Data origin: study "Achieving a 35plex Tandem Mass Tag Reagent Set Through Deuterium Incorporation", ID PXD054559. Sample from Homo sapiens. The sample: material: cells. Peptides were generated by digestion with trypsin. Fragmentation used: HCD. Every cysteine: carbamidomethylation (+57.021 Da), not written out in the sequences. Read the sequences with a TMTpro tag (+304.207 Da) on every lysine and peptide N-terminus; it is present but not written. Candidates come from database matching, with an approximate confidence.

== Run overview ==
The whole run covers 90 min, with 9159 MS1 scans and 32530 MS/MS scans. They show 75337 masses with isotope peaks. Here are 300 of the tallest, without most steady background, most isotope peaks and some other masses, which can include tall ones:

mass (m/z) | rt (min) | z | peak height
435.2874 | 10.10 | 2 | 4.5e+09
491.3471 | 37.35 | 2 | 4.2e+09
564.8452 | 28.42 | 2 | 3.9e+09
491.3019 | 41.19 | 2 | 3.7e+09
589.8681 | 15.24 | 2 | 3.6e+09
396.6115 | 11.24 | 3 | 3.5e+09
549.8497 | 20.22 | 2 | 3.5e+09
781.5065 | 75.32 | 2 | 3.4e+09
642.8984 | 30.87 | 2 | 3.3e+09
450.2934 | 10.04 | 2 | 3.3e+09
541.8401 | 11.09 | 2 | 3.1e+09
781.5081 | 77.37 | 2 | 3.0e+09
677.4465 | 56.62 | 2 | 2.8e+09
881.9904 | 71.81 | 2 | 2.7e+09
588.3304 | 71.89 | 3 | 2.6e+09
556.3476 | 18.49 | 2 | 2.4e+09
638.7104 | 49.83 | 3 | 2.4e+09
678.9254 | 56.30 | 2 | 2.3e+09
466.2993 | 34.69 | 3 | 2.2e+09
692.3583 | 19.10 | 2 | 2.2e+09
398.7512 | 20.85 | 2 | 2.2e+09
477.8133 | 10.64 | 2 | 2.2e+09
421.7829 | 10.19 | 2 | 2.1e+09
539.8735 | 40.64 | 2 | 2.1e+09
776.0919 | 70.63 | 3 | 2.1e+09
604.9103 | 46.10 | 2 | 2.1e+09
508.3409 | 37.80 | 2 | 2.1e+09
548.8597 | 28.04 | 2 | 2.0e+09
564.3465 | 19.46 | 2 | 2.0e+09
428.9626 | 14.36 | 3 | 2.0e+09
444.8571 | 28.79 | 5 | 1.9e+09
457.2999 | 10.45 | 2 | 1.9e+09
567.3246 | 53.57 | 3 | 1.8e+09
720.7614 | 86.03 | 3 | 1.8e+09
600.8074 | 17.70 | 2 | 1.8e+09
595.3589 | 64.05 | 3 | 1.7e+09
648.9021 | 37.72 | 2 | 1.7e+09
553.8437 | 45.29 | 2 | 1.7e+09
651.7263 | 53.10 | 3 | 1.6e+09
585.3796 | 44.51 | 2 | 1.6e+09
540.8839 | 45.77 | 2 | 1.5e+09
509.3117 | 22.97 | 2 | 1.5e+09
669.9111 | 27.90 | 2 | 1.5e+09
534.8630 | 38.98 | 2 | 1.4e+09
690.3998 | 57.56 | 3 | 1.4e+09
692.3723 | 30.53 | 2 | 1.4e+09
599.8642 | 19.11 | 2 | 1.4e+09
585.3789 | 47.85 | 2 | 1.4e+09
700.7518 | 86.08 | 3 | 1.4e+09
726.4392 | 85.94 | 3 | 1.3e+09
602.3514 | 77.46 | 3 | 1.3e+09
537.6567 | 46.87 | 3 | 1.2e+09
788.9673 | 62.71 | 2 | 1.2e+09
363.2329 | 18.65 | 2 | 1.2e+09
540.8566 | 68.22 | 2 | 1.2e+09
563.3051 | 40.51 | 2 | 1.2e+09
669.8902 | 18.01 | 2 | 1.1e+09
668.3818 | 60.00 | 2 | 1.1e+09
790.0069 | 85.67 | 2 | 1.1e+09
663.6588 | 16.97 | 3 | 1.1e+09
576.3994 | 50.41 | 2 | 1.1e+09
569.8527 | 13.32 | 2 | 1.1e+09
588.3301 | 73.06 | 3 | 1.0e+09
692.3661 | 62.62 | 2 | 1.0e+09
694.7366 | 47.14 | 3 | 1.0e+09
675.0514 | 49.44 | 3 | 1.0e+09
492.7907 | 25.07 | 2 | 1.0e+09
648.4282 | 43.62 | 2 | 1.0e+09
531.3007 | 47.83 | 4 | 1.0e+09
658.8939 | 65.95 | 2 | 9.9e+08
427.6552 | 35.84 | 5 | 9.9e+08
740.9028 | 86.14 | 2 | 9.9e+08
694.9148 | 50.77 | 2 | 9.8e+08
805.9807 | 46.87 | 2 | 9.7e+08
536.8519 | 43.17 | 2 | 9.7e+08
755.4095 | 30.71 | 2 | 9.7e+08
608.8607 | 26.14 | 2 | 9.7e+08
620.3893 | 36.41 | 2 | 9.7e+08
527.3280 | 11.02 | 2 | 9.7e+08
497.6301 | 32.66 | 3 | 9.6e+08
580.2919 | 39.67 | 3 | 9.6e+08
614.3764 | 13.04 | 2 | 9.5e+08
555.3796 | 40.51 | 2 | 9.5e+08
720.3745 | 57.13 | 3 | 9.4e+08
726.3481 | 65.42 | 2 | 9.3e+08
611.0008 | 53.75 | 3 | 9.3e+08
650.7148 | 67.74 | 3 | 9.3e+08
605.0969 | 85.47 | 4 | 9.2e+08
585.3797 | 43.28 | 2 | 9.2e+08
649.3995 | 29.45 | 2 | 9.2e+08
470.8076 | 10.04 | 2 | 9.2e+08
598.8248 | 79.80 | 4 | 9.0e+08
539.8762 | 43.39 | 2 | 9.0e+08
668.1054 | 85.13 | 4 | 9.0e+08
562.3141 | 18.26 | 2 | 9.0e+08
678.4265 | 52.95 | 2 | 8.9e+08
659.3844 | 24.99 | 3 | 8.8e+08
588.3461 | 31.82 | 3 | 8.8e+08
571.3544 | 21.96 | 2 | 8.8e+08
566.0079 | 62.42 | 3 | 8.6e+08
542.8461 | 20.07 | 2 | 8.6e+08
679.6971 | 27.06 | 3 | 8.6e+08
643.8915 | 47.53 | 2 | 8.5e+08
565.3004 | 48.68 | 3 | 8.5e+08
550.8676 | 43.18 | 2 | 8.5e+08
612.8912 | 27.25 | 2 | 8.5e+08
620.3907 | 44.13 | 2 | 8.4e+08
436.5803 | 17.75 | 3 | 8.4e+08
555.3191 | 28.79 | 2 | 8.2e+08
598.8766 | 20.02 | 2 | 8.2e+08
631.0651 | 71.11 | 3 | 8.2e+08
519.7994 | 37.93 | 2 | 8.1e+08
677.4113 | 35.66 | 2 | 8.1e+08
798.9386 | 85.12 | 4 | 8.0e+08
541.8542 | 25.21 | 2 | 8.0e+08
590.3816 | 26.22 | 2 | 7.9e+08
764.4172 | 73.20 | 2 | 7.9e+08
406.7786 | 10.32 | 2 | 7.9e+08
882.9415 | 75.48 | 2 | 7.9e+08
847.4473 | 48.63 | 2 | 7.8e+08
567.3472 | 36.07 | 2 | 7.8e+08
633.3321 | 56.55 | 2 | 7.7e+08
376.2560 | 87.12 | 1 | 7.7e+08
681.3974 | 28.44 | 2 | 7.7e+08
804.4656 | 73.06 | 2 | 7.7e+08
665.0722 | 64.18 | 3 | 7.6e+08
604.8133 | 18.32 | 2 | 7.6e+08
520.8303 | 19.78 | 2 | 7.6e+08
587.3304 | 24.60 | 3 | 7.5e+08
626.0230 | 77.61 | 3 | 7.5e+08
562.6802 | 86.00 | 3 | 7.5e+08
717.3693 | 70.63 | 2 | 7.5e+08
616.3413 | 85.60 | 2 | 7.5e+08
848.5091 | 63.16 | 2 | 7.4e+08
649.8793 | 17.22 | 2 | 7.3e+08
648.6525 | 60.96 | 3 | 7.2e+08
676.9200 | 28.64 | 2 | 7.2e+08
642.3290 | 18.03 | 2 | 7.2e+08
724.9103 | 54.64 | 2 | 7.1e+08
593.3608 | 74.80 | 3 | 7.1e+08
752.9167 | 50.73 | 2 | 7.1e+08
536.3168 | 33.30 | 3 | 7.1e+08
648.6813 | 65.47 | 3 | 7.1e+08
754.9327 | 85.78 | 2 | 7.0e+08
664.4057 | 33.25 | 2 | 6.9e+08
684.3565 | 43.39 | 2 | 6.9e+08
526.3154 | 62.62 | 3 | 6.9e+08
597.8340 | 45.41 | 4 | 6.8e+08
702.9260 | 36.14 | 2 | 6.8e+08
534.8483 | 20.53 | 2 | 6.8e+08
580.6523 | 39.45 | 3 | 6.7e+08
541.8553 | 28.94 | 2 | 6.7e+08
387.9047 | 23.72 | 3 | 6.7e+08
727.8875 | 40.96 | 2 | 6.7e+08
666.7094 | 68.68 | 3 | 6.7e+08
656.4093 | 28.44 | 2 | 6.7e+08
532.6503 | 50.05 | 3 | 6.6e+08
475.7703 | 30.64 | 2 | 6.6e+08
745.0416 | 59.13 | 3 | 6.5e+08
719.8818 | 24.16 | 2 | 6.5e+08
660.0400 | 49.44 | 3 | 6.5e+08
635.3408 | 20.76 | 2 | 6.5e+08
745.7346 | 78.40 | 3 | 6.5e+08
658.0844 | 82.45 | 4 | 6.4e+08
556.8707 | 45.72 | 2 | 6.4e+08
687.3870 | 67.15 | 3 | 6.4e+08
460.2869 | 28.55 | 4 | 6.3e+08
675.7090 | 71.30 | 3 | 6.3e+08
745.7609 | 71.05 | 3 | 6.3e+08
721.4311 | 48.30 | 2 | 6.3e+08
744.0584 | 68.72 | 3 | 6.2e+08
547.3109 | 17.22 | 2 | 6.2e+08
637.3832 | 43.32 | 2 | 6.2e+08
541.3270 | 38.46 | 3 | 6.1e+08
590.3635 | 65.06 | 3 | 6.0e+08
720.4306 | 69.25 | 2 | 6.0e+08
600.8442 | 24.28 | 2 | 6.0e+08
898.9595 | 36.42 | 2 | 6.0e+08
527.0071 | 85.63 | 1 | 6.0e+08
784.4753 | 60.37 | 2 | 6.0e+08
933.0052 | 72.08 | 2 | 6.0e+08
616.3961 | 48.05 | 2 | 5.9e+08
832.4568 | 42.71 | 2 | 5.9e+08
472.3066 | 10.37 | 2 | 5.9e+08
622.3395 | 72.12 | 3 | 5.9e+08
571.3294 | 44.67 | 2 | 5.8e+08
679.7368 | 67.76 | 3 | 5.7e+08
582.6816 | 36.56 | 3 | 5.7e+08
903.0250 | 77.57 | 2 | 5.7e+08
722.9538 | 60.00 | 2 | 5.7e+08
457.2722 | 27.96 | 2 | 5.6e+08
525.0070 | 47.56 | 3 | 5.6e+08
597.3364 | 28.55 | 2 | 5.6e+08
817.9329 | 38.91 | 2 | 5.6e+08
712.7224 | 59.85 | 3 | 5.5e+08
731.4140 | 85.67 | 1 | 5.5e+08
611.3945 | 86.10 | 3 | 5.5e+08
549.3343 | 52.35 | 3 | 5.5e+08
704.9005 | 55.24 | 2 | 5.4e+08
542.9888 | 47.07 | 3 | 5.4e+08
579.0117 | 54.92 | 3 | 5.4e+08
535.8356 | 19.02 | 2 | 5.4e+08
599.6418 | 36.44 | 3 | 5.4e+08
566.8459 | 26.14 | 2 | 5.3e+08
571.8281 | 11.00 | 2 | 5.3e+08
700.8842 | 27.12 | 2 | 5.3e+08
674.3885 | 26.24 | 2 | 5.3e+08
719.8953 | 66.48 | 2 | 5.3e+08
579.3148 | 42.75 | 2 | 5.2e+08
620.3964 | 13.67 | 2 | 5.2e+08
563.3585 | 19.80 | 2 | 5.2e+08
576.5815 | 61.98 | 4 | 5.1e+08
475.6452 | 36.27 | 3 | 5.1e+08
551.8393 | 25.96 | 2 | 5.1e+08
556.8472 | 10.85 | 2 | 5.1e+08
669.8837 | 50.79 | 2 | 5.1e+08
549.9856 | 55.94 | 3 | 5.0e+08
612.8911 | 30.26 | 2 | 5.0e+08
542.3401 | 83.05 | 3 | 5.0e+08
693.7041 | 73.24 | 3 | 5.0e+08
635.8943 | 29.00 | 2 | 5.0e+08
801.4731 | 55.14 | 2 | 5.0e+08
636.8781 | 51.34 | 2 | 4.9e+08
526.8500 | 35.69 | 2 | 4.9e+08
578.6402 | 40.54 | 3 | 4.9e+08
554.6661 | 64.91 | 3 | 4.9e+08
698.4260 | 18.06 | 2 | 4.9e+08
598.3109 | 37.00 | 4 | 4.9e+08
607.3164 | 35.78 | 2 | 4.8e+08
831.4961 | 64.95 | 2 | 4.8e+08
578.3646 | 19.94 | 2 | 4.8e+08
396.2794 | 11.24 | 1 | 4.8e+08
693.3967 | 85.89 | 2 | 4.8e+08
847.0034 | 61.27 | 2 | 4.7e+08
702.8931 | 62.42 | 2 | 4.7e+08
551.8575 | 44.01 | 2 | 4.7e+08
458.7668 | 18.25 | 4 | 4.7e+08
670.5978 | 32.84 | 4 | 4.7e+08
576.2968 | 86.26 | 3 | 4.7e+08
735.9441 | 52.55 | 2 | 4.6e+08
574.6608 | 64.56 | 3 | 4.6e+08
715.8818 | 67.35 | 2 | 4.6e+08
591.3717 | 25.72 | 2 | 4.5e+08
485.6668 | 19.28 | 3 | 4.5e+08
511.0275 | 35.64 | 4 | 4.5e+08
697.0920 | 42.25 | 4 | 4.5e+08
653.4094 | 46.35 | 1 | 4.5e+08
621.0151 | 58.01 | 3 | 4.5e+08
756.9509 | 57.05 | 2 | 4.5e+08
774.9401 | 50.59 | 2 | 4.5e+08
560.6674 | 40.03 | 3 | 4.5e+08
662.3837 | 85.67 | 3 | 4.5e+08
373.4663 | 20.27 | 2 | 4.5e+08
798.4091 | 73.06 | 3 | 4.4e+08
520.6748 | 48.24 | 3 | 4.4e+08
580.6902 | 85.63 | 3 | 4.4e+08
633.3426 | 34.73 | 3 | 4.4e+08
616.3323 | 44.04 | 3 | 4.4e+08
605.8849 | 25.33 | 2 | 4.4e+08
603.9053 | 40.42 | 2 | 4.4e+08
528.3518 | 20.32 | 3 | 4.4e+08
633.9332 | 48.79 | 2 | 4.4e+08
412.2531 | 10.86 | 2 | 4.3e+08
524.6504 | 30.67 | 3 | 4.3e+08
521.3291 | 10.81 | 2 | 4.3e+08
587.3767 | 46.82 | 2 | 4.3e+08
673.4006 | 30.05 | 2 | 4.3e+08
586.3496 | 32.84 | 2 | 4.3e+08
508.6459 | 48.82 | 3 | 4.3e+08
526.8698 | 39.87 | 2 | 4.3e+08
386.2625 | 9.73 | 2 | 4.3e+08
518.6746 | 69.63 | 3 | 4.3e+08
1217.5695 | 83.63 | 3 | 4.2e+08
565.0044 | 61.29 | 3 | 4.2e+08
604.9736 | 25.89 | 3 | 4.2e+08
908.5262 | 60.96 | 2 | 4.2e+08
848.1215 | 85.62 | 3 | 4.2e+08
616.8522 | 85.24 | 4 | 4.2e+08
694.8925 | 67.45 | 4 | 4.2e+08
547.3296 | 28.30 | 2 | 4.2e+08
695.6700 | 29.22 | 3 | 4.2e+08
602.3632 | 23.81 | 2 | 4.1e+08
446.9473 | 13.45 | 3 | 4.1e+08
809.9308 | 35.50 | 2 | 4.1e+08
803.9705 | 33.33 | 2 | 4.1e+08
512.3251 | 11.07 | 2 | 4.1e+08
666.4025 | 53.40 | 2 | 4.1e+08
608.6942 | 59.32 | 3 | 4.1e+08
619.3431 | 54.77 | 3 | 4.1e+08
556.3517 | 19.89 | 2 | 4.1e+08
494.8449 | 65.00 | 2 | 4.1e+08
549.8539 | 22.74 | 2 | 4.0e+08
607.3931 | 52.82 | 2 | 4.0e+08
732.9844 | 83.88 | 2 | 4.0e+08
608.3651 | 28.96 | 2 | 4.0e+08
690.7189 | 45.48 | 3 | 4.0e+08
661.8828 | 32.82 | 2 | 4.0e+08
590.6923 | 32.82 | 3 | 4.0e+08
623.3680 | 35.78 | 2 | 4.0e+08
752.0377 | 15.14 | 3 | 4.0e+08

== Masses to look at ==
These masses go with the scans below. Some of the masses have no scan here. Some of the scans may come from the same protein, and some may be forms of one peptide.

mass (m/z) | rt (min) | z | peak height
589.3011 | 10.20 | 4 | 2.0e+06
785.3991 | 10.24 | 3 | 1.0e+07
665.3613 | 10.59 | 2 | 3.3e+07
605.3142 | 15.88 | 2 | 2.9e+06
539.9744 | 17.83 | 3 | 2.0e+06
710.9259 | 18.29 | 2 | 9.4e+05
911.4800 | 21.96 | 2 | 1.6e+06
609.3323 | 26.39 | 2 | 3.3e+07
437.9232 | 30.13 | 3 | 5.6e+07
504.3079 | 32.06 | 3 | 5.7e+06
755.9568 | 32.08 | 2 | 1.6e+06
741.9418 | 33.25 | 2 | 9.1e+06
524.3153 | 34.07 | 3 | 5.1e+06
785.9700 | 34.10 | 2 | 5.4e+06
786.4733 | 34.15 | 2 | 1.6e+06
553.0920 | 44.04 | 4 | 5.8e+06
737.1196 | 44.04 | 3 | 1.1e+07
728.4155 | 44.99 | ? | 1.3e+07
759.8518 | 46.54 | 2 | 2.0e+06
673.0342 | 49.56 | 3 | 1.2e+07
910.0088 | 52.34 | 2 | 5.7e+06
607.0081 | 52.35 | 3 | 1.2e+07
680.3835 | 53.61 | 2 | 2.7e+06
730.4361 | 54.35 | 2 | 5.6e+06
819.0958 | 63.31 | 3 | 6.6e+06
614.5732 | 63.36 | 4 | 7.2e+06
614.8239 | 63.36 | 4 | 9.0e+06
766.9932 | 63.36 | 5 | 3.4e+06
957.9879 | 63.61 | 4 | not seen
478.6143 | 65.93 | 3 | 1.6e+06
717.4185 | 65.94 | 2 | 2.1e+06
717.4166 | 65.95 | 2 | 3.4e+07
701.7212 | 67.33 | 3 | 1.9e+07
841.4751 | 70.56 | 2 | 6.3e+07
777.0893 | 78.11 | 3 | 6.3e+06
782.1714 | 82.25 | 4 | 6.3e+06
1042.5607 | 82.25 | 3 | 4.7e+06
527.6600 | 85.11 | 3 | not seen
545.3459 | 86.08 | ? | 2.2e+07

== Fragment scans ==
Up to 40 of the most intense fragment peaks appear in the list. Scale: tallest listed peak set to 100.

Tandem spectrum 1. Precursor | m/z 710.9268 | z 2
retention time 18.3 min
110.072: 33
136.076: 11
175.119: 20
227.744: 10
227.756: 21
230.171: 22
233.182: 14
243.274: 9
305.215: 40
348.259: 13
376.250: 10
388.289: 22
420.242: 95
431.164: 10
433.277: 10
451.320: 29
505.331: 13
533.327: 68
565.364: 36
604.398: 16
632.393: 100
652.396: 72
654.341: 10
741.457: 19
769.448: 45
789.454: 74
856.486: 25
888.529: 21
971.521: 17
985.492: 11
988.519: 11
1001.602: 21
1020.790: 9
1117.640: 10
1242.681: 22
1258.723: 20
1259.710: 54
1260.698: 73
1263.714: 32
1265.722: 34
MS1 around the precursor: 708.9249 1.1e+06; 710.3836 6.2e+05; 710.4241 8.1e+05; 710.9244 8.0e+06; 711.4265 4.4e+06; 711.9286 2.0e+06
Matched peaks: [(451.320, "y1 +K"), (565.364, "y2 +N"), (652.396, "y3 +S"), (789.454, "y4 +H"), (888.529, "y5 +V"), (1001.602, "y6 +L"), (420.242, "b1 +D"), (533.327, "b2 +L"), (632.393, "b3 +V"), (769.448, "b4 +H"), (856.486, "b5 +S"), (505.331, "a2"), (604.398, "a3"), (741.457, "a4"), (110.072, "immonium H"), (305.215, "cleaved tag")]
Putative IDs:
1. DLVHSNK (confidence 99%)
From: Thyroid hormone receptor-associated protein 3 (THRAP3, Q9Y2W1)

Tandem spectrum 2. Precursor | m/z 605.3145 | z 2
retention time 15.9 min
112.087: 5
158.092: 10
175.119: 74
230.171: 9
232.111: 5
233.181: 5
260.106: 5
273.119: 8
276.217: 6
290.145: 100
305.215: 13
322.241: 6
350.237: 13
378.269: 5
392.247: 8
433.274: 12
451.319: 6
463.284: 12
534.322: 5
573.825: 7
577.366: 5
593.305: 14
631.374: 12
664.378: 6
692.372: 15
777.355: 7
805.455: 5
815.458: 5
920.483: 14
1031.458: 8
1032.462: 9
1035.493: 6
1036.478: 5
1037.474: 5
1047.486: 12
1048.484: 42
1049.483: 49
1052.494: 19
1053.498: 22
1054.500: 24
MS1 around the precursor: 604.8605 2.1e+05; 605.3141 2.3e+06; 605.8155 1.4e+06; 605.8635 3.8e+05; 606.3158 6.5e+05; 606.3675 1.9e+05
Matched peaks: [(175.119, "y1 +R"), (290.145, "y2 +D"), (777.355, "y6"), (433.274, "b1 +Q"), (593.305, "b2 +C"), (692.372, "b3 +V"), (805.455, "b4 +I"), (920.483, "b5 +D"), (158.092, "y1-NH3"), (273.119, "y2-NH3"), (664.378, "a3"), (232.111, "int. CV-CO"), (260.106, "int. CV"), (112.087, "immonium R-NH3"), (305.215, "cleaved tag")]
Putative IDs:
1. QCVIDDR (confidence 99%)
From: Ras-related protein R-Ras2 (RRAS2, P62070)

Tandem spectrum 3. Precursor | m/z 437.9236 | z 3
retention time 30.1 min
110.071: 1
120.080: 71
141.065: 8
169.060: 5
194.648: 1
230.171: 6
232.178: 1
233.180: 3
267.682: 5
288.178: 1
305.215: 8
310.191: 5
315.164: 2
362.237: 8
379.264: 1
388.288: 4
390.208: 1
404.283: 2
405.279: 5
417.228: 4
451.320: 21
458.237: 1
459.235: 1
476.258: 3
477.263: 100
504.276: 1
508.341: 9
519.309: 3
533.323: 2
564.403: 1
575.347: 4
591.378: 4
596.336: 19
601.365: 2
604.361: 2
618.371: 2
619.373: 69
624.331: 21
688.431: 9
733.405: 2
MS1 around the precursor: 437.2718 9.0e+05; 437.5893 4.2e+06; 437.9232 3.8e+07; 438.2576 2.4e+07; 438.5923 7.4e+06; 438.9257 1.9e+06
Matched peaks: [(451.320, "y1 +K"), (508.341, "y2 +G"), (591.378, "y3 +T[-18.0106]"), (688.431, "y4 +P"), (362.237, "b1 +G"), (477.263, "b2 +D"), (624.331, "b3 +F"), (596.336, "a3"), (141.065, "int. T[-18.0106]G"), (120.080, "immonium F"), (305.215, "cleaved tag")]
Putative IDs:
1. GDFPT[-18.0106]GK (confidence 90%)
From: Thyroid hormone receptor-associated protein 3 (THRAP3, Q9Y2W1)

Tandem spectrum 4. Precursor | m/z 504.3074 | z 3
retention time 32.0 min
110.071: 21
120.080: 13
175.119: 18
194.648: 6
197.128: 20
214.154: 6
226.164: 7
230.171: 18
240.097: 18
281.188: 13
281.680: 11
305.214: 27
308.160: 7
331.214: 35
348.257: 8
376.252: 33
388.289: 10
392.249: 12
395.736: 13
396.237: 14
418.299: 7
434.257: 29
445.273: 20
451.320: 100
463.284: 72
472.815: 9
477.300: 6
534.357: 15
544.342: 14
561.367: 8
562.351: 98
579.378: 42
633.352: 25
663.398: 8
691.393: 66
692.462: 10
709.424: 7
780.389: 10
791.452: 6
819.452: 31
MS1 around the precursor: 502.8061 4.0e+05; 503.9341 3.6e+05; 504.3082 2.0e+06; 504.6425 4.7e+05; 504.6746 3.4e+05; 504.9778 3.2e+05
Matched peaks: [(451.320, "y1 +K"), (226.164, "y1++"), (579.378, "y2 +Q"), (692.462, "y3 +L"), (376.252, "b1 +A"), (463.284, "b2 +S"), (562.351, "b3 +V"), (691.393, "b4 +E"), (819.452, "b5 +Q"), (561.367, "y2-H2O"), (281.680, "y2-NH3++"), (445.273, "b2-H2O"), (544.342, "b3-H2O"), (348.257, "a1"), (534.357, "a3"), (663.398, "a4"), (305.214, "cleaved tag")]
Putative IDs:
1. ASVEQLQK (confidence 99%)
From: Peptide-N(4)-(N-acetyl-beta-glucosaminyl)asparagine amidase (NGLY1, Q96IV0)

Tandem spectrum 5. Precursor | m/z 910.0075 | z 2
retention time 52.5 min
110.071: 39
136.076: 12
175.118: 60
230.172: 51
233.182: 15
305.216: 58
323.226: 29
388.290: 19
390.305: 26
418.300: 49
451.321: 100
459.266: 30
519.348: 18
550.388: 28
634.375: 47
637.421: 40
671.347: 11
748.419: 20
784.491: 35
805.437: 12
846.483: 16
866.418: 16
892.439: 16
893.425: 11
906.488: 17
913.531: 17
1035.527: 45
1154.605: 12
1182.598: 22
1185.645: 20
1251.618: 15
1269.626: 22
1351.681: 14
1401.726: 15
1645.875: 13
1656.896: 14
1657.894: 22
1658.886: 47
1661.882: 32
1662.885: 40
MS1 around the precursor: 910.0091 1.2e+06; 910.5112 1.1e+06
Matched peaks: [(451.321, "y1 +K"), (550.388, "y2 +V"), (637.421, "y3 +S"), (784.491, "y4 +F"), (913.531, "y5 +E"), (1185.645, "y8 +NGT"), (1401.726, "y10 +TD"), (418.300, "b1 +L"), (519.348, "b2 +T"), (634.375, "b3 +D"), (748.419, "b4 +N"), (805.437, "b5 +G"), (906.488, "b6 +T"), (1035.527, "b7 +E"), (1182.598, "b8 +F"), (1269.626, "b9 +S"), (1251.618, "b9-H2O"), (1351.681, "b10-NH3"), (390.305, "a1"), (1154.605, "a8"), (305.216, "cleaved tag")]
Putative IDs:
1. LTDNGTEFSVK (confidence 99%)
From: Kinesin-like protein KIF11 (KIF11, P52732)

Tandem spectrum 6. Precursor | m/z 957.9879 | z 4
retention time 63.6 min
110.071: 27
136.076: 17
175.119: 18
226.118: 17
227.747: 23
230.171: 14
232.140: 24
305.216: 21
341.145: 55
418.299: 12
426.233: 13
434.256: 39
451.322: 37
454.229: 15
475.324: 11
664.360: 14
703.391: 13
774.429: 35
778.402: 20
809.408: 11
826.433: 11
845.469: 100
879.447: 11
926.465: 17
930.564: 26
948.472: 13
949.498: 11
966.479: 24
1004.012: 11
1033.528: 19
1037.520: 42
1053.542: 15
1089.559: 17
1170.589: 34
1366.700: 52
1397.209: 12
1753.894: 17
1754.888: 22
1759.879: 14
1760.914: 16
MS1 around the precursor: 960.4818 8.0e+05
Matched peaks: [(175.119, "y1 +R"), (232.140, "y2 +G"), (1033.528, "y11"), (1170.589, "y12 +H"), (1366.700, "y14 +PV"), (1089.559, "y32+++"), (664.360, "b4"), (778.402, "b5 +N"), (879.447, "b6 +T"), (966.479, "b7 +S"), (1037.520, "b8 +A"), (948.472, "b7-H2O"), (341.145, "int. PQD"), (454.229, "int. PQDI"), (110.071, "immonium H"), (136.076, "immonium Y"), (305.216, "cleaved tag")]
Putative IDs:
1. SNGTNTSAPQDIYAVNGIAFHPVHGTLATVGSDGR (confidence 90%)
From: mRNA export factor RAE1 (RAE1, P78406)

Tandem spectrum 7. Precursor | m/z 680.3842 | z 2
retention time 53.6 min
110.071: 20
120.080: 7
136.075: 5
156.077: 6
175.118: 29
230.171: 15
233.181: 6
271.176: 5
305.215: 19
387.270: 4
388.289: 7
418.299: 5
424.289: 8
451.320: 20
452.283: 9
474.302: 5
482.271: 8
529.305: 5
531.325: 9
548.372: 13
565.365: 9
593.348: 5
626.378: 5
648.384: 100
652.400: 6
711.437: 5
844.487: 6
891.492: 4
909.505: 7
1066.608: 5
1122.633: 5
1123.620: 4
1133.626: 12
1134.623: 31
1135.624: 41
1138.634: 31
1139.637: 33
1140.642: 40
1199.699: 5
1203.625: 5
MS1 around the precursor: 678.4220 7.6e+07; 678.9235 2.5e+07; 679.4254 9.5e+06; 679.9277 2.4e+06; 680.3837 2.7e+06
Matched peaks: [(175.118, "y1 +R"), (387.270, "y3 +VL"), (474.302, "y4 +S"), (452.283, "b1 +F"), (565.365, "b2 +L"), (652.400, "b3 +S"), (271.176, "y2-NH3"), (844.487, "y8-CH4SO"), (424.289, "a1"), (648.384, "p-CH4SO++"), (120.080, "immonium F"), (305.215, "cleaved tag")]
Putative IDs:
1. FLSSM[+15.9949]SVLR (confidence 90%)
From: Cyclin-A2 (CCNA2, P20248)

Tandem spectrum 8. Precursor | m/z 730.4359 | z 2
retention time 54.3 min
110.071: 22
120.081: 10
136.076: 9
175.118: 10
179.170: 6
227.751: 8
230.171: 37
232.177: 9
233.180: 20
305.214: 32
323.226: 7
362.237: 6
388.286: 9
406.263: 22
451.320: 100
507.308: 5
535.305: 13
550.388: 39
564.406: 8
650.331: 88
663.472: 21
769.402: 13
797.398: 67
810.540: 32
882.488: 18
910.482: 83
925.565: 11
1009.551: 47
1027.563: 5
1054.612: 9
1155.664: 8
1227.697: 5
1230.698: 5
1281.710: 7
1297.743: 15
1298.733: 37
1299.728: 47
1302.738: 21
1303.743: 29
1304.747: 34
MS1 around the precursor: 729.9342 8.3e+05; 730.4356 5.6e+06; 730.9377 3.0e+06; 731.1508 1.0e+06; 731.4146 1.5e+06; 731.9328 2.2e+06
Matched peaks: [(451.320, "y1 +K"), (550.388, "y2 +V"), (663.472, "y3 +L"), (810.540, "y4 +F"), (925.565, "y5 +D"), (1054.612, "y6 +E"), (406.263, "b1 +T"), (535.305, "b2 +E"), (650.331, "b3 +D"), (797.398, "b4 +F"), (910.482, "b5 +L"), (1009.551, "b6 +V"), (507.308, "a2"), (769.402, "a4"), (882.488, "a5"), (120.081, "immonium F"), (305.214, "cleaved tag")]
Putative IDs:
1. TEDFLVK (confidence 99%)
From: Calmodulin-regulated spectrin-associated protein 1 (CAMSAP1, Q5T5Y3)

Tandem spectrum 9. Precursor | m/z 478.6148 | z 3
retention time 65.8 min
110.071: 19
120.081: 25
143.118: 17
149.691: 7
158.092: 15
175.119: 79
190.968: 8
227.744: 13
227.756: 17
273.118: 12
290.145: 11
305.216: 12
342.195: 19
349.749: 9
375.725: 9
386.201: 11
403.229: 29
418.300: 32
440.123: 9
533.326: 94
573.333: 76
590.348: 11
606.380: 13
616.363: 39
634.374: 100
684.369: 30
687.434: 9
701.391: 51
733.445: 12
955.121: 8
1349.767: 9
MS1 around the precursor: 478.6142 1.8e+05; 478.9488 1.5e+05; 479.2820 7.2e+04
Matched peaks: [(175.119, "y1 +R"), (290.145, "y2 +D"), (403.229, "y3 +L"), (573.333, "y5 +GI"), (701.391, "y6 +Q"), (418.300, "b1 +L"), (533.326, "b2 +D"), (634.374, "b3 +T"), (733.445, "b4 +V"), (158.092, "y1-NH3"), (273.118, "y2-NH3"), (386.201, "y3-NH3"), (684.369, "y6-NH3"), (342.195, "y6-H2O++"), (616.363, "b3-H2O"), (606.380, "a3"), (305.216, "cleaved tag")]
Putative IDs:
1. LDTVQGILDR (confidence 99%)
From: Charged multivesicular body protein 7 (CHMP7, Q8WUX9)

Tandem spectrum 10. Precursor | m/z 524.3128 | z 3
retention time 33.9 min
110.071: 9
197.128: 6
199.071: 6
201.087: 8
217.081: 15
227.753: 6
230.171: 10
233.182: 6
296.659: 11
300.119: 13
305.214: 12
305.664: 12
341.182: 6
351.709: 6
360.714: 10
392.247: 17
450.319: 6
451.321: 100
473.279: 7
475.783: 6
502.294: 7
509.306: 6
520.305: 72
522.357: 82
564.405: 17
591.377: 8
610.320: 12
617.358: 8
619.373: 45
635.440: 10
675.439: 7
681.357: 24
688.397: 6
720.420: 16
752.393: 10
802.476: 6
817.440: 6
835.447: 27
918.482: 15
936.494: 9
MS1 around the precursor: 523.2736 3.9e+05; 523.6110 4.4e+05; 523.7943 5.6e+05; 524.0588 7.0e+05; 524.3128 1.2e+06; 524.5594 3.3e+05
Matched peaks: [(451.321, "y1 +K"), (522.357, "y2 +A"), (635.440, "y3 +L"), (392.247, "b1 +S"), (520.305, "b2 +Q"), (619.373, "b3 +V"), (720.420, "b4 +T"), (835.447, "b5 +D"), (936.494, "b6 +T"), (502.294, "b2-H2O"), (817.440, "b5-H2O"), (918.482, "b6-H2O"), (591.377, "a3"), (199.071, "int. TD-H2O"), (217.081, "int. TD"), (305.214, "cleaved tag")]
Putative IDs:
1. SQVTDTLAK (confidence 99%)
From: Cytochrome b5 reductase 4 (CYB5R4, Q7L1T6)

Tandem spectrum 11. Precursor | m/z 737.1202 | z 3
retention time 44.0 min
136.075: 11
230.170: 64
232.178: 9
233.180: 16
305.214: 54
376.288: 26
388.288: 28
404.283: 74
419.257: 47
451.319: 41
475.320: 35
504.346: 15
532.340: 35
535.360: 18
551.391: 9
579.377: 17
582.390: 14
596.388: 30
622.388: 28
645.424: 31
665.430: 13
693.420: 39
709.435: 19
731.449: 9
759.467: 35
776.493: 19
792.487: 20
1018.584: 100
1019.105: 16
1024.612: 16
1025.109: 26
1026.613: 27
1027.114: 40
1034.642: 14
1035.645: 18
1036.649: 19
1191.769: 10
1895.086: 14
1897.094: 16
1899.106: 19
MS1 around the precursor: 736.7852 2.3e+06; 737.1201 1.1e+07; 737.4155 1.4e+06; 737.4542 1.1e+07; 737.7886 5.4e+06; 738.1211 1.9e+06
Matched peaks: [(451.319, "y1 +K"), (579.377, "y2 +Q"), (693.420, "y3 +N"), (792.487, "y4 +V"), (1018.584, "y6 +PE"), (419.257, "b1 +N"), (532.340, "b2 +I"), (645.424, "b3 +L"), (759.467, "b4 +N"), (1191.769, "b5 +K"), (596.388, "b5++"), (709.435, "b7++ +PE"), (504.346, "a2"), (731.449, "p-NH3+++"), (305.214, "cleaved tag")]
Putative IDs:
1. NILNKPEVNQK (confidence 99%)
From: Kinesin-like protein KIF11 (KIF11, P52732)

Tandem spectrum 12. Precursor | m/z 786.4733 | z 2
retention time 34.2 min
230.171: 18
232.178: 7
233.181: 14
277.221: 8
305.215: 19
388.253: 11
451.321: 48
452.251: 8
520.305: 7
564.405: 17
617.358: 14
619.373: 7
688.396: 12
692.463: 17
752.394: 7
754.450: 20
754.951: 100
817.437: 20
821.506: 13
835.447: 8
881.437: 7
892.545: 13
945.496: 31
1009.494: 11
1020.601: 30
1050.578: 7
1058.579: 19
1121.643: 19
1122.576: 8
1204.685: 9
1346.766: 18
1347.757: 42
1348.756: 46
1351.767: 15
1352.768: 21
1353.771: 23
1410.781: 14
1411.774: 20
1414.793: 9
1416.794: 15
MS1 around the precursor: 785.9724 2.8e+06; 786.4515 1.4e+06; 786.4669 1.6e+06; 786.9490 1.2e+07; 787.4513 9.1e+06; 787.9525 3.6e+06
Matched peaks: [(451.321, "y1 +K"), (1050.578, "b6"), (1121.643, "b7 +A"), (305.215, "cleaved tag")]
Putative IDs:
1. EM[+15.9949]RVTLAK (confidence 55%)

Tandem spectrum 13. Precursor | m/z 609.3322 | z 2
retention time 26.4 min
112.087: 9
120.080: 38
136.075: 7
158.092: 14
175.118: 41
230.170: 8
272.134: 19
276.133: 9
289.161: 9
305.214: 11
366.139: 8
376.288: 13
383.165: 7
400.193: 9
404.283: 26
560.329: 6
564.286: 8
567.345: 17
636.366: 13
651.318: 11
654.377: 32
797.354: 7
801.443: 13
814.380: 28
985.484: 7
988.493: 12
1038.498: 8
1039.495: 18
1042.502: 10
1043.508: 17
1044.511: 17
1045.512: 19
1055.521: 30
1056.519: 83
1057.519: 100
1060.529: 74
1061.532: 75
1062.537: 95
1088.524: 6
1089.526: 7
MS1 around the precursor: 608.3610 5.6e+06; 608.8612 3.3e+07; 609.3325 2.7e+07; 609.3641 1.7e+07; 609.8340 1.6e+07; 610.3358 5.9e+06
Matched peaks: [(175.118, "y1 +R"), (289.161, "y2 +N"), (564.286, "y4 +FQ"), (651.318, "y5 +S"), (814.380, "y6 +Y"), (404.283, "b1 +V"), (567.345, "b2 +Y"), (654.377, "b3 +S"), (801.443, "b4 +F"), (158.092, "y1-NH3"), (272.134, "y2-NH3"), (400.193, "y3-NH3"), (797.354, "y6-NH3"), (636.366, "b3-H2O"), (376.288, "a1"), (112.087, "immonium R-NH3"), (120.080, "immonium F"), (136.075, "immonium Y"), (305.214, "cleaved tag")]
Putative IDs:
1. VYSFQNR (confidence 99%)
From: Origin recognition complex subunit 2 (ORC2, Q13416) (or a close relative)

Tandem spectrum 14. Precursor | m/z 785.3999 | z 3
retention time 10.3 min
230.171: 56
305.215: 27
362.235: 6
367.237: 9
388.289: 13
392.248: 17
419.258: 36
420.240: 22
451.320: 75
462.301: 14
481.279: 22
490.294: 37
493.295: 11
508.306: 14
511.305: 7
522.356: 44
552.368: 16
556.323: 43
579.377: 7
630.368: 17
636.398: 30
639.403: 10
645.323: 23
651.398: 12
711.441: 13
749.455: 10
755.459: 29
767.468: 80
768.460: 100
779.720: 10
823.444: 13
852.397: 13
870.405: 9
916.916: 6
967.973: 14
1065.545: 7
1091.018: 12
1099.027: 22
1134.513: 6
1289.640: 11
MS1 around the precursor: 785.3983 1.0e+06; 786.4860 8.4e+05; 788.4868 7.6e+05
Matched peaks: [(451.320, "y1 +K"), (522.356, "y2 +A"), (651.398, "y3 +E"), (823.444, "y5 +GD"), (1065.545, "y7 +NQ"), (967.973, "y16++"), (420.240, "b1 +D"), (1289.640, "b10"), (645.323, "b10++"), (852.397, "b14++"), (916.916, "b15++ +E"), (392.248, "a1"), (779.720, "p-NH3+++"), (305.215, "cleaved tag")]
Putative IDs:
1. DSRPSQAAGDNQGDEAK (confidence 90%)
From: Thyroid hormone receptor-associated protein 3 (THRAP3, Q9Y2W1)

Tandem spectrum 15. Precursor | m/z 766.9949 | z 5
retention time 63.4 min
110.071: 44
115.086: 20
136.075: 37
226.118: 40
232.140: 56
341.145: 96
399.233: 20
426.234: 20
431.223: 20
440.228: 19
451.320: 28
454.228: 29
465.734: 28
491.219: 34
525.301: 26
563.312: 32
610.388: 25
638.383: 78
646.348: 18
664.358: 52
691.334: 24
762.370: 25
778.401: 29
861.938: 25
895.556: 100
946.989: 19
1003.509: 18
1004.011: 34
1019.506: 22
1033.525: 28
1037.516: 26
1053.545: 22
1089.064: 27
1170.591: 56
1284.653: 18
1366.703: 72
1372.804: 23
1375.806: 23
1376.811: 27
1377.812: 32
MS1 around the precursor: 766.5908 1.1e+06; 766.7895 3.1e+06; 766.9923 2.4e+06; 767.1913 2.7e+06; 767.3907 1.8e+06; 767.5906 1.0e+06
Matched peaks: [(232.140, "y2 +GR"), (491.219, "y5 +GSD"), (691.334, "y7 +TV"), (762.370, "y8 +A"), (1033.525, "y11 +GTL"), (1170.591, "y12 +H"), (1366.703, "y14 +PV"), (1003.509, "y20++"), (563.312, "b3 +SNG"), (664.358, "b4 +T"), (778.401, "b5 +N"), (1037.516, "b8 +TSA"), (646.348, "b4-H2O"), (1019.506, "b8-H2O"), (226.118, "int. PQ"), (341.145, "int. PQD"), (454.228, "int. PQDI"), (110.071, "immonium H"), (136.075, "immonium Y"), (1004.011, "y20++ M+1")]
Putative IDs:
1. SNGTNTSAPQDIYAVNGIAFHPVHGTLATVGSDGR via the M+2 peak (confidence 45%)
2. SNGTNTSAPQDIYAVN[+0.9840]GIAFHPVHGTLATVGSDGR via the M+1 peak (confidence 40%)
Deamidation and a 13C precursor both add about 1 Da.
From: mRNA export factor RAE1 (RAE1, P78406)

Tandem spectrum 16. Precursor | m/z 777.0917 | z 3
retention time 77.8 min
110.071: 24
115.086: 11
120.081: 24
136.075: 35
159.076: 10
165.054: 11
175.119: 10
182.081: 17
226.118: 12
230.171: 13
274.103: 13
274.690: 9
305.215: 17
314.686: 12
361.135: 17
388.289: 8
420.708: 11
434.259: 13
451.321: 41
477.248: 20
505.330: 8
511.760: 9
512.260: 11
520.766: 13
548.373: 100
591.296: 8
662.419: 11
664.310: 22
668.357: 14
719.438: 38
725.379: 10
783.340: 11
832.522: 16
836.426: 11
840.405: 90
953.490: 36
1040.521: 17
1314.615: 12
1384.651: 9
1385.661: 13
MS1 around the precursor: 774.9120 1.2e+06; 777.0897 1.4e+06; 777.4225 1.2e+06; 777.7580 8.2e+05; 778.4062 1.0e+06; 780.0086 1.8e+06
Matched peaks: [(451.321, "y1 +K"), (548.373, "y2 +P"), (274.690, "y2++"), (662.419, "y3 +N"), (719.438, "y4 +G"), (832.522, "y5 +L"), (434.259, "b1 +E"), (668.357, "b3 +SF"), (725.379, "b4 +G"), (840.405, "b5 +D"), (953.490, "b6 +L"), (1040.521, "b7 +S"), (1384.651, "b11"), (159.076, "int. SA"), (274.103, "int. SAD"), (361.135, "int. SSAD"), (120.081, "immonium F"), (305.215, "cleaved tag"), (1385.661, "b11 M+1")]
Putative IDs:
1. ESFGDLSSADAILGNPK (confidence 99%)
From: Hemoglobin fetal subunit beta (P02081, Bos taurus) (or a close relative), a common contaminant

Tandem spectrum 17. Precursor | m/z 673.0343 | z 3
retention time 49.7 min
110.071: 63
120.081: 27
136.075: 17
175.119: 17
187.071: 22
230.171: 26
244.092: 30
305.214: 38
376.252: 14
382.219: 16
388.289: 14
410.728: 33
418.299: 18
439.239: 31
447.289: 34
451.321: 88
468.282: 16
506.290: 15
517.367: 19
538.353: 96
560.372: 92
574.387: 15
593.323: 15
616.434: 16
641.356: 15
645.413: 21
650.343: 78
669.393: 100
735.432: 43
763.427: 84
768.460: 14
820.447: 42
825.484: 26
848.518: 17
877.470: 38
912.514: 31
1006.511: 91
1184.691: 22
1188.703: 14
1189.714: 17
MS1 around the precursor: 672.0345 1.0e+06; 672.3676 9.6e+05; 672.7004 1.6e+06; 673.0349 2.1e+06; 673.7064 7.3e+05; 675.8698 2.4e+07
Matched peaks: [(451.321, "y1 +K"), (538.353, "y2 +S"), (669.393, "y3 +M"), (768.460, "y4 +V"), (825.484, "y5 +G"), (912.514, "y6 +S"), (506.290, "b2 +SN"), (593.323, "b3 +S"), (650.343, "b4 +G"), (763.427, "b5 +L"), (820.447, "b6 +G"), (877.470, "b7 +G"), (1006.511, "b8 +E"), (735.432, "a5"), (187.071, "int. GE"), (244.092, "int. GGE"), (305.214, "cleaved tag")]
Putative IDs:
1. SNSGLGGEVSGVMSK (confidence 99%)
From: LIM domain-containing protein 1 (LIMD1, Q9UGP4)

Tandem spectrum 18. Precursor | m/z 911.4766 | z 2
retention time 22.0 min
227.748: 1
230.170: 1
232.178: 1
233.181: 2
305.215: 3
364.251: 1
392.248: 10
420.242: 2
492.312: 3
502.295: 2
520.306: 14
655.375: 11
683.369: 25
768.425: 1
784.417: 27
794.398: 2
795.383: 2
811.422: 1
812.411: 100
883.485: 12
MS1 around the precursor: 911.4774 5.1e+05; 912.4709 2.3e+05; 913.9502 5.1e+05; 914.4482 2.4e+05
Matched peaks: -
Putative IDs: no peptide assigned

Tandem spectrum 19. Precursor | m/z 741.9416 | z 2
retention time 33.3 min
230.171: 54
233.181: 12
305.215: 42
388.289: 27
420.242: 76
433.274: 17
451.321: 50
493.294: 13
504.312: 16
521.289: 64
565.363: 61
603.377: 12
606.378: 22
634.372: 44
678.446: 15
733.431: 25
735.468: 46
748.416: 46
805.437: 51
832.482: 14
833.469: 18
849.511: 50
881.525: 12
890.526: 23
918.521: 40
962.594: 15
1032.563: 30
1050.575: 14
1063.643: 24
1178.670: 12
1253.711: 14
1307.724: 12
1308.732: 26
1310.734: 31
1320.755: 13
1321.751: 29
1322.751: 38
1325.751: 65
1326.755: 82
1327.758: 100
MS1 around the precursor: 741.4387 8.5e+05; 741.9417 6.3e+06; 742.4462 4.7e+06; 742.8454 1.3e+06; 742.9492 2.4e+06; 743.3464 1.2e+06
Matched peaks: [(451.321, "y1 +K"), (565.363, "y2 +N"), (678.446, "y3 +L"), (735.468, "y4 +G"), (849.511, "y5 +N"), (962.594, "y6 +I"), (1063.643, "y7 +T"), (420.242, "b1 +D"), (521.289, "b2 +T"), (634.372, "b3 +I"), (748.416, "b4 +N"), (805.437, "b5 +G"), (918.521, "b6 +L"), (1032.563, "b7 +N"), (832.482, "y5-NH3"), (493.294, "a2"), (606.378, "a3"), (890.526, "a6"), (733.431, "p-NH3++"), (305.215, "cleaved tag")]
Putative IDs:
1. DTINGLNK (confidence 99%)
From: Peptide-N(4)-(N-acetyl-beta-glucosaminyl)asparagine amidase (NGLY1, Q96IV0)

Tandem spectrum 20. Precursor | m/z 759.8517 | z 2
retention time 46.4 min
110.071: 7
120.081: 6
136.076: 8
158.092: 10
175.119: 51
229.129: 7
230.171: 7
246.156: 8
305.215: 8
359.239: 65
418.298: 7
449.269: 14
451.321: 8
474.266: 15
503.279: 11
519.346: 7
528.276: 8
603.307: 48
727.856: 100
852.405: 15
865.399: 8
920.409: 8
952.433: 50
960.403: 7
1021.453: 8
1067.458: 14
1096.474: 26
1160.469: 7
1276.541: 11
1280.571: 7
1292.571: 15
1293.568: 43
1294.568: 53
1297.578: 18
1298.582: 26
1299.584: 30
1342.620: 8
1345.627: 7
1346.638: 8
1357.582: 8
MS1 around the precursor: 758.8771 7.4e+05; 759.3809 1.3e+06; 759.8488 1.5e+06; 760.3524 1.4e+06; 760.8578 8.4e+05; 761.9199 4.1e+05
Matched peaks: [(175.119, "y1 +R"), (246.156, "y2 +A"), (359.239, "y3 +L"), (474.266, "y4 +D"), (603.307, "y5 +E"), (865.399, "y7 +FD"), (952.433, "y8 +S"), (1067.458, "y9 +D"), (1160.469, "b7"), (158.092, "y1-NH3"), (229.129, "y2-NH3"), (503.279, "b2-CH4SO"), (852.405, "b5-CH4SO"), (1096.474, "b7-CH4SO"), (727.856, "p-CH4SO++"), (120.081, "immonium F"), (305.215, "cleaved tag")]
Putative IDs:
1. M[+15.9949]DSFDEDLAR (confidence 90%)
From: Thyroid hormone receptor-associated protein 3 (THRAP3, Q9Y2W1)

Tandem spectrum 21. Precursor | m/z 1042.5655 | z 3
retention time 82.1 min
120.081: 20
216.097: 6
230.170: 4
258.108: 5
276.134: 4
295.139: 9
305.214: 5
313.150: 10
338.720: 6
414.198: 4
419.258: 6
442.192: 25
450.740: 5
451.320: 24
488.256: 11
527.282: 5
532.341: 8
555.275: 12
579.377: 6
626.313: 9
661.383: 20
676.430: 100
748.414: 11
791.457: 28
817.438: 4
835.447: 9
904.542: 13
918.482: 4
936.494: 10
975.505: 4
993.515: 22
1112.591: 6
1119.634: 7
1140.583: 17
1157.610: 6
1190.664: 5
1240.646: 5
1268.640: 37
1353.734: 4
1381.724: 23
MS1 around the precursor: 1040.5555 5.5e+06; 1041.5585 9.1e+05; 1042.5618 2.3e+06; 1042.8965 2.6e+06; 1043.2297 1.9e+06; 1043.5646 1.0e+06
Matched peaks: [(451.320, "y1 +K"), (579.377, "y2 +Q"), (676.430, "y3 +P"), (338.720, "y3++"), (791.457, "y4 +D"), (904.542, "y5 +I"), (1119.634, "y7 +SQ"), (1190.664, "y8 +A"), (419.258, "b1 +N"), (532.341, "b2 +L"), (661.383, "b3 +E"), (748.414, "b4 +S"), (835.447, "b5 +S"), (936.494, "b6 +T"), (993.515, "b7 +G"), (1140.583, "b8 +F"), (1268.640, "b9 +Q"), (1381.724, "b10 +I"), (817.438, "b5-H2O"), (918.482, "b6-H2O"), (975.505, "b7-H2O"), (1112.591, "a8"), (1240.646, "a9"), (1353.734, "a10"), (216.097, "int. SQ"), (258.108, "int. QE"), (276.134, "int. FQ"), (295.139, "int. PSQ-H2O"), (313.150, "int. PSQ"), (442.192, "int. PSQE"), (555.275, "int. PSQEL"), (626.313, "int. PSQELA"), (120.081, "immonium F"), (305.214, "cleaved tag")]
Putative IDs:
1. NLESSTGFQIPSQELASQIDPQK (confidence 90%)
From: Zinc finger protein 281 (ZNF281, Q9Y2X9)

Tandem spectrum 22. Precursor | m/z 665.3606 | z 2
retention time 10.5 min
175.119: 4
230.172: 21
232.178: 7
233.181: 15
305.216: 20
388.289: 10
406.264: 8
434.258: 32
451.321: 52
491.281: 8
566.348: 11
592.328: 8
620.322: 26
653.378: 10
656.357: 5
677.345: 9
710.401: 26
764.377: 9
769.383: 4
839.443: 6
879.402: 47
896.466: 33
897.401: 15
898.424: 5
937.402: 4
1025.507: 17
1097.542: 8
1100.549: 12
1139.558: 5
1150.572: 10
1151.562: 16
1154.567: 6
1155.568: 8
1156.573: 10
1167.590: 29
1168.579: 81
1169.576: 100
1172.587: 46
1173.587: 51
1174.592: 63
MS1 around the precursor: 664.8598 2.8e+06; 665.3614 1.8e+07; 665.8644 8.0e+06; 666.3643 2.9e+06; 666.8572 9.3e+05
Matched peaks: [(451.321, "y1 +K"), (566.348, "y2 +D"), (653.378, "y3 +S"), (710.401, "y4 +G"), (839.443, "y5 +E"), (896.466, "y6 +G"), (434.258, "b1 +E"), (491.281, "b2 +G"), (620.322, "b3 +E"), (677.345, "b4 +G"), (764.377, "b5 +S"), (879.402, "b6 +D"), (406.264, "a1"), (592.328, "a3"), (656.357, "p-H2O++"), (305.216, "cleaved tag")]
Putative IDs:
1. EGEGSDK (confidence 99%)
From: Thyroid hormone receptor-associated protein 3 (THRAP3, Q9Y2W1)

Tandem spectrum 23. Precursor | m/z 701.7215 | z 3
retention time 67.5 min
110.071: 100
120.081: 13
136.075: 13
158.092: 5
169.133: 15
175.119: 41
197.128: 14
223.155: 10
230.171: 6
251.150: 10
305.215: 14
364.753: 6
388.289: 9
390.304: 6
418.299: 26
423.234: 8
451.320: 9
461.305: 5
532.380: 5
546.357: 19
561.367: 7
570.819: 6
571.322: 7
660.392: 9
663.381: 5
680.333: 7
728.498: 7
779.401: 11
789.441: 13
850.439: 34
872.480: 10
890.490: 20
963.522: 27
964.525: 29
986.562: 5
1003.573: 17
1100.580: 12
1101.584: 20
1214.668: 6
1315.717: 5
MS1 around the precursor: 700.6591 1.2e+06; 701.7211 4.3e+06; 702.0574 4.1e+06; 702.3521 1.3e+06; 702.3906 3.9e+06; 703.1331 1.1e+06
Matched peaks: [(175.119, "y1 +R"), (680.333, "y5"), (779.401, "y6 +V"), (850.439, "y7 +A"), (963.522, "y8 +L"), (1100.580, "y9 +H"), (418.299, "b1 +L"), (546.357, "b2 +Q"), (660.392, "b3 +N"), (789.441, "b4 +E"), (890.490, "b5 +T"), (1003.573, "b6 +L"), (570.819, "b7++ +H"), (158.092, "y1-NH3"), (872.480, "b5-H2O"), (390.304, "a1"), (223.155, "int. LH-CO"), (251.150, "int. LH"), (110.071, "immonium H"), (136.075, "immonium Y"), (305.215, "cleaved tag"), (571.322, "b7++ M+1"), (964.525, "y8 M+1")]
Putative IDs:
1. LQNETLHLAVNYIDR (confidence 99%)
From: Cyclin-A2 (CCNA2, P20248)

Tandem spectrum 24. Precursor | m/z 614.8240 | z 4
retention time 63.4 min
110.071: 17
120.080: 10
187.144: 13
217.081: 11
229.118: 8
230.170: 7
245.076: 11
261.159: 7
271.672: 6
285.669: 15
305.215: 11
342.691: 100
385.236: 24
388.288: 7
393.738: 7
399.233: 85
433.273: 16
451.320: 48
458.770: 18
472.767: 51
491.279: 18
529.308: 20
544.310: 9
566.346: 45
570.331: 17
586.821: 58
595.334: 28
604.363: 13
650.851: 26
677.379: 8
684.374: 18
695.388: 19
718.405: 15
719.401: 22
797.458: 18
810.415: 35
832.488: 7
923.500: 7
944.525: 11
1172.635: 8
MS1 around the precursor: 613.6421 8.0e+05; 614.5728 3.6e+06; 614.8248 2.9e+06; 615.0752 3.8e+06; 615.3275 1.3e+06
Matched peaks: [(451.320, "y1 +K"), (566.346, "y2 +D"), (695.388, "y3 +E"), (810.415, "y4 +D"), (923.500, "y5 +I"), (433.273, "b1 +Q"), (570.331, "b2 +H"), (285.669, "b2++"), (684.374, "b3 +N"), (342.691, "b3++"), (797.458, "b4 +I"), (399.233, "b4++"), (944.525, "b5 +F"), (472.767, "b5++"), (529.308, "b6++ +L"), (1172.635, "b7 +D"), (586.821, "b7++"), (650.851, "b8++ +Q"), (677.379, "y3-H2O"), (217.081, "int. DE-CO"), (229.118, "int. LD"), (245.076, "int. DE"), (261.159, "int. IF"), (110.071, "immonium H"), (120.080, "immonium F"), (305.215, "cleaved tag")]
Putative IDs:
1. QHNIFLDQMTIDEDK via the M+1 peak (confidence 99%)
From: Kinesin-like protein KIF11 (KIF11, P52732)

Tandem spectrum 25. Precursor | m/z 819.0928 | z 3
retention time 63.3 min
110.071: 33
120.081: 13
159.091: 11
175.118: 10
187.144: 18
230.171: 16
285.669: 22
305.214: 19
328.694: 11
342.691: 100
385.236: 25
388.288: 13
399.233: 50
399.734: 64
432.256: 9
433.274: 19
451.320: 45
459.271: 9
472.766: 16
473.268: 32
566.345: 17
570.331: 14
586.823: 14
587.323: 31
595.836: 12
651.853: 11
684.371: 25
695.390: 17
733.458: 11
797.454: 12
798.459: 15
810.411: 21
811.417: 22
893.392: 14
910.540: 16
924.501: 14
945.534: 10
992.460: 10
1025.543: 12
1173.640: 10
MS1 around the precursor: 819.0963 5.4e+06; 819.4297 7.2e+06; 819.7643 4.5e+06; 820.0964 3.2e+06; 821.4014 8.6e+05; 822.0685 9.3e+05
Matched peaks: [(451.320, "y1 +K"), (566.345, "y2 +D"), (695.390, "y3 +E"), (810.411, "y4 +D"), (433.274, "b1 +Q"), (570.331, "b2 +H"), (285.669, "b2++"), (684.371, "b3 +N"), (342.691, "b3++"), (797.454, "b4 +I"), (399.233, "b4++"), (472.766, "b5++ +F"), (586.823, "b7++ +LD"), (110.071, "immonium H"), (120.081, "immonium F"), (305.214, "cleaved tag")]
Putative IDs:
1. QHNIFLDQMTIDEDK (confidence 90%)
From: Kinesin-like protein KIF11 (KIF11, P52732)

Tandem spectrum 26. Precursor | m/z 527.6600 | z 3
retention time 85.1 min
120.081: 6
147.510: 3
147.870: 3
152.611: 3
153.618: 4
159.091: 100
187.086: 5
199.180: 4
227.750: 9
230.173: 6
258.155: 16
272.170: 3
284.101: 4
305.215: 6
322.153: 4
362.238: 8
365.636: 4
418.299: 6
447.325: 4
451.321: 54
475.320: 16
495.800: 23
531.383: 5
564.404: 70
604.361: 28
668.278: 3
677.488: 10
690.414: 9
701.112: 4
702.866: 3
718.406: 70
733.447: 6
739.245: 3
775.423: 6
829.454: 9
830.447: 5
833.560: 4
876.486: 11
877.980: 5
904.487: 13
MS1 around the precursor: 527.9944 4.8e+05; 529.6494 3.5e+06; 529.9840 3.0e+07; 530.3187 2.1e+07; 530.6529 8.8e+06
Matched peaks: [(451.321, "y1 +K"), (564.404, "y2 +L"), (677.488, "y3 +L"), (362.238, "b1 +G"), (475.320, "b2 +L"), (604.361, "b3 +E"), (718.406, "b4 +N"), (904.487, "b5 +W"), (447.325, "a2"), (690.414, "a4"), (876.486, "a5"), (159.091, "immonium W"), (305.215, "cleaved tag")]
Putative IDs:
1. GLENWLLK (confidence 99%)
From: Nuclear receptor coactivator 4 (NCOA4, Q13772)

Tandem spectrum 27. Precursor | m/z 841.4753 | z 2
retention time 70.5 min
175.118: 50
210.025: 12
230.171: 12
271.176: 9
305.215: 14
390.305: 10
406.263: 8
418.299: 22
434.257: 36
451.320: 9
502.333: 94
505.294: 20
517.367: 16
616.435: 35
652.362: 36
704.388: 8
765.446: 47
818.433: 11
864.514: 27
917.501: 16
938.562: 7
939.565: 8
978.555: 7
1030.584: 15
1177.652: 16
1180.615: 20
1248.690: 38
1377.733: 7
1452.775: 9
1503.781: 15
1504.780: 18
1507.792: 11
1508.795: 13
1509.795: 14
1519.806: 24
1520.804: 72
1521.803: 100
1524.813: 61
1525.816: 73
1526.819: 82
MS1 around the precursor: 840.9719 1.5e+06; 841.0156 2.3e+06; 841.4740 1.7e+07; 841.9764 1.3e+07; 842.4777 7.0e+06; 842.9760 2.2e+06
Matched peaks: [(175.118, "y1 +R"), (502.333, "y4 +LTL"), (704.388, "y6 +SD"), (818.433, "y7 +N"), (917.501, "y8 +V"), (1030.584, "y9 +L"), (1177.652, "y10 +F"), (1248.690, "y11 +A"), (434.257, "b1 +E"), (505.294, "b2 +A"), (652.362, "b3 +F"), (765.446, "b4 +L"), (864.514, "b5 +V"), (978.555, "b6 +N"), (1180.615, "b8 +SD"), (271.176, "y2-NH3"), (1377.733, "b10-NH3"), (406.263, "a1"), (305.215, "cleaved tag")]
Putative IDs:
1. EAFLVNSDLTLR (confidence 99%)
From: Origin recognition complex subunit 2 (ORC2, Q13416)

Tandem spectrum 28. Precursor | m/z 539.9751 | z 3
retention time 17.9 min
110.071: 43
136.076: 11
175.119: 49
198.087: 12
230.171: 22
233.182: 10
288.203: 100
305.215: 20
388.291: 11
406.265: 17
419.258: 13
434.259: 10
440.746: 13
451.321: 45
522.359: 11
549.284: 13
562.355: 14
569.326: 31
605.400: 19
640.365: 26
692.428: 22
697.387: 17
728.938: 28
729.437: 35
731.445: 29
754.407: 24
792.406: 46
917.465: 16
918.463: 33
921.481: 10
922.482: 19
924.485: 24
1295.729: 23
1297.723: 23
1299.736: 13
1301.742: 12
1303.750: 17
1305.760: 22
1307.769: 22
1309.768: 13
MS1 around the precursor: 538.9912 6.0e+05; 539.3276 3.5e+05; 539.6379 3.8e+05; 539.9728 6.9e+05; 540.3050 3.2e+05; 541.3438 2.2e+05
Matched peaks: [(451.321, "y1 +K"), (605.400, "y3 +AT[-18.0106]"), (692.428, "y4 +S"), (406.265, "b1 +T"), (569.326, "b2 +Y"), (640.365, "b3 +A"), (697.387, "b4 +G"), (754.407, "b5 +G"), (136.076, "immonium Y"), (305.215, "cleaved tag")]
Putative IDs:
1. TYAGGTASAT[-18.0106]K (confidence 80%)
2. TYAGGTAS[-18.0106]ATK (confidence 5%)
The peaks do not settle the modification site.
From: Isoform 5 of Calpastatin (CAST, P20810-5)

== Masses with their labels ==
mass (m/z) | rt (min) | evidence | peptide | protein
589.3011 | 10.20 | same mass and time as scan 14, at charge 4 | DSRPSQAAGDNQGDEAK | THRAP3
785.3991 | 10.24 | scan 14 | DSRPSQAAGDNQGDEAK | THRAP3
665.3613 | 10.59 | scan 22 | EGEGSDK | THRAP3
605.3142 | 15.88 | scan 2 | QCVIDDR | RRAS2
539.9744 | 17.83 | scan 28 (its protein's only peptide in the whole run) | TYAGGTASAT[-18.0106]K (site uncertain) | CAST (rests on one peptide)
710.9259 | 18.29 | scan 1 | DLVHSNK | THRAP3
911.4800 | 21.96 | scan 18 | unknown | -
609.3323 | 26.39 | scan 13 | VYSFQNR | ORC2 (or a close relative)
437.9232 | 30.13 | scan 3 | GDFPT[-18.0106]GK | THRAP3
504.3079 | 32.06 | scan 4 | ASVEQLQK | NGLY1
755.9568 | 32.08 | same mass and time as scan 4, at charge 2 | ASVEQLQK | NGLY1
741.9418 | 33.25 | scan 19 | DTINGLNK | NGLY1
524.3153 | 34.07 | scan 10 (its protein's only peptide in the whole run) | SQVTDTLAK | CYB5R4 (rests on one peptide)
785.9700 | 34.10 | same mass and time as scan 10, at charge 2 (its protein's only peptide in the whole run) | SQVTDTLAK | CYB5R4 (rests on one peptide)
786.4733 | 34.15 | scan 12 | EM[+15.9949]RVTLAK (uncertain) | -
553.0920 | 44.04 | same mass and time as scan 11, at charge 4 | NILNKPEVNQK | KIF11
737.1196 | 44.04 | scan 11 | NILNKPEVNQK | KIF11
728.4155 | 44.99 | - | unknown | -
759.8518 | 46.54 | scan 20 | M[+15.9949]DSFDEDLAR | THRAP3
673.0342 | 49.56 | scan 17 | SNSGLGGEVSGVMSK | LIMD1
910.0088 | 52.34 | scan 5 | LTDNGTEFSVK | KIF11
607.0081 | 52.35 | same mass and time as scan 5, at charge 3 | LTDNGTEFSVK | KIF11
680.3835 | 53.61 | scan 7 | FLSSM[+15.9949]SVLR | CCNA2
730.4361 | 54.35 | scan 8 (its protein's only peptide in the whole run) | TEDFLVK | CAMSAP1 (rests on one peptide)
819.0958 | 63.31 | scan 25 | QHNIFLDQMTIDEDK | KIF11
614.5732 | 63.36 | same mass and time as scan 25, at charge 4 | QHNIFLDQMTIDEDK | KIF11
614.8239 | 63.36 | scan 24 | QHNIFLDQMTIDEDK via the M+1 peak | KIF11
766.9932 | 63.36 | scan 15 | SNGTNTSAPQDIYAVNGIAFHPVHGTLATVGSDGR via the M+2 peak (uncertain) | RAE1
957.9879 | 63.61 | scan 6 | SNGTNTSAPQDIYAVNGIAFHPVHGTLATVGSDGR | RAE1
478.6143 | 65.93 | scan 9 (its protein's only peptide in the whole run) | LDTVQGILDR | CHMP7 (rests on one peptide)
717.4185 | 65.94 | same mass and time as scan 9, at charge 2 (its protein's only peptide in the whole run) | LDTVQGILDR | CHMP7 (rests on one peptide)
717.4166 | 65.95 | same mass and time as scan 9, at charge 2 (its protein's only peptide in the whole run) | LDTVQGILDR | CHMP7 (rests on one peptide)
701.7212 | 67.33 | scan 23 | LQNETLHLAVNYIDR | CCNA2
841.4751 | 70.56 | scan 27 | EAFLVNSDLTLR | ORC2
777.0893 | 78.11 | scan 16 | ESFGDLSSADAILGNPK | Hemoglobin fetal subunit beta (P02081) of Bos taurus (or a close relative), a contaminant
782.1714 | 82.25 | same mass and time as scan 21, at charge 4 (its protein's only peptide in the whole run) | NLESSTGFQIPSQELASQIDPQK | ZNF281 (rests on one peptide)
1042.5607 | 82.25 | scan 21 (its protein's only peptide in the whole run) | NLESSTGFQIPSQELASQIDPQK | ZNF281 (rests on one peptide)
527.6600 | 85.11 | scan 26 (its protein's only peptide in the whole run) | GLENWLLK | NCOA4 (rests on one peptide)
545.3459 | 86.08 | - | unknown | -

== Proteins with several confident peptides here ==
- Scans 1, 3, 14, 20 and 22: 5 peptides of Thyroid hormone receptor-associated protein 3 (THRAP3, Q9Y2W1). These scans cover residues 186-202, 552-558, 573-582, 596-602 and 887-893 of its 955 residues.
- Scans 4 and 19: 2 peptides of Peptide-N(4)-(N-acetyl-beta-glucosaminyl)asparagine amidase (NGLY1, Q96IV0). These scans cover residues 93-100 and 412-419 of its 654 residues.
- Scans 5, 11, 24 and 25: 3 peptides of Kinesin-like protein KIF11 (KIF11, P52732). These scans cover residues 147-157, 358-368 and 876-890 of its 1056 residues.
- Scans 7 and 23: 2 peptides of Cyclin-A2 (CCNA2, P20248). These scans cover residues 227-250 of its 432 residues.
- Scans 13 and 27: 2 peptides of Origin recognition complex subunit 2 (ORC2, Q13416). These scans cover residues 94-100 and 522-533 of its 577 residues. 1 of the peptides could also come from a close relative.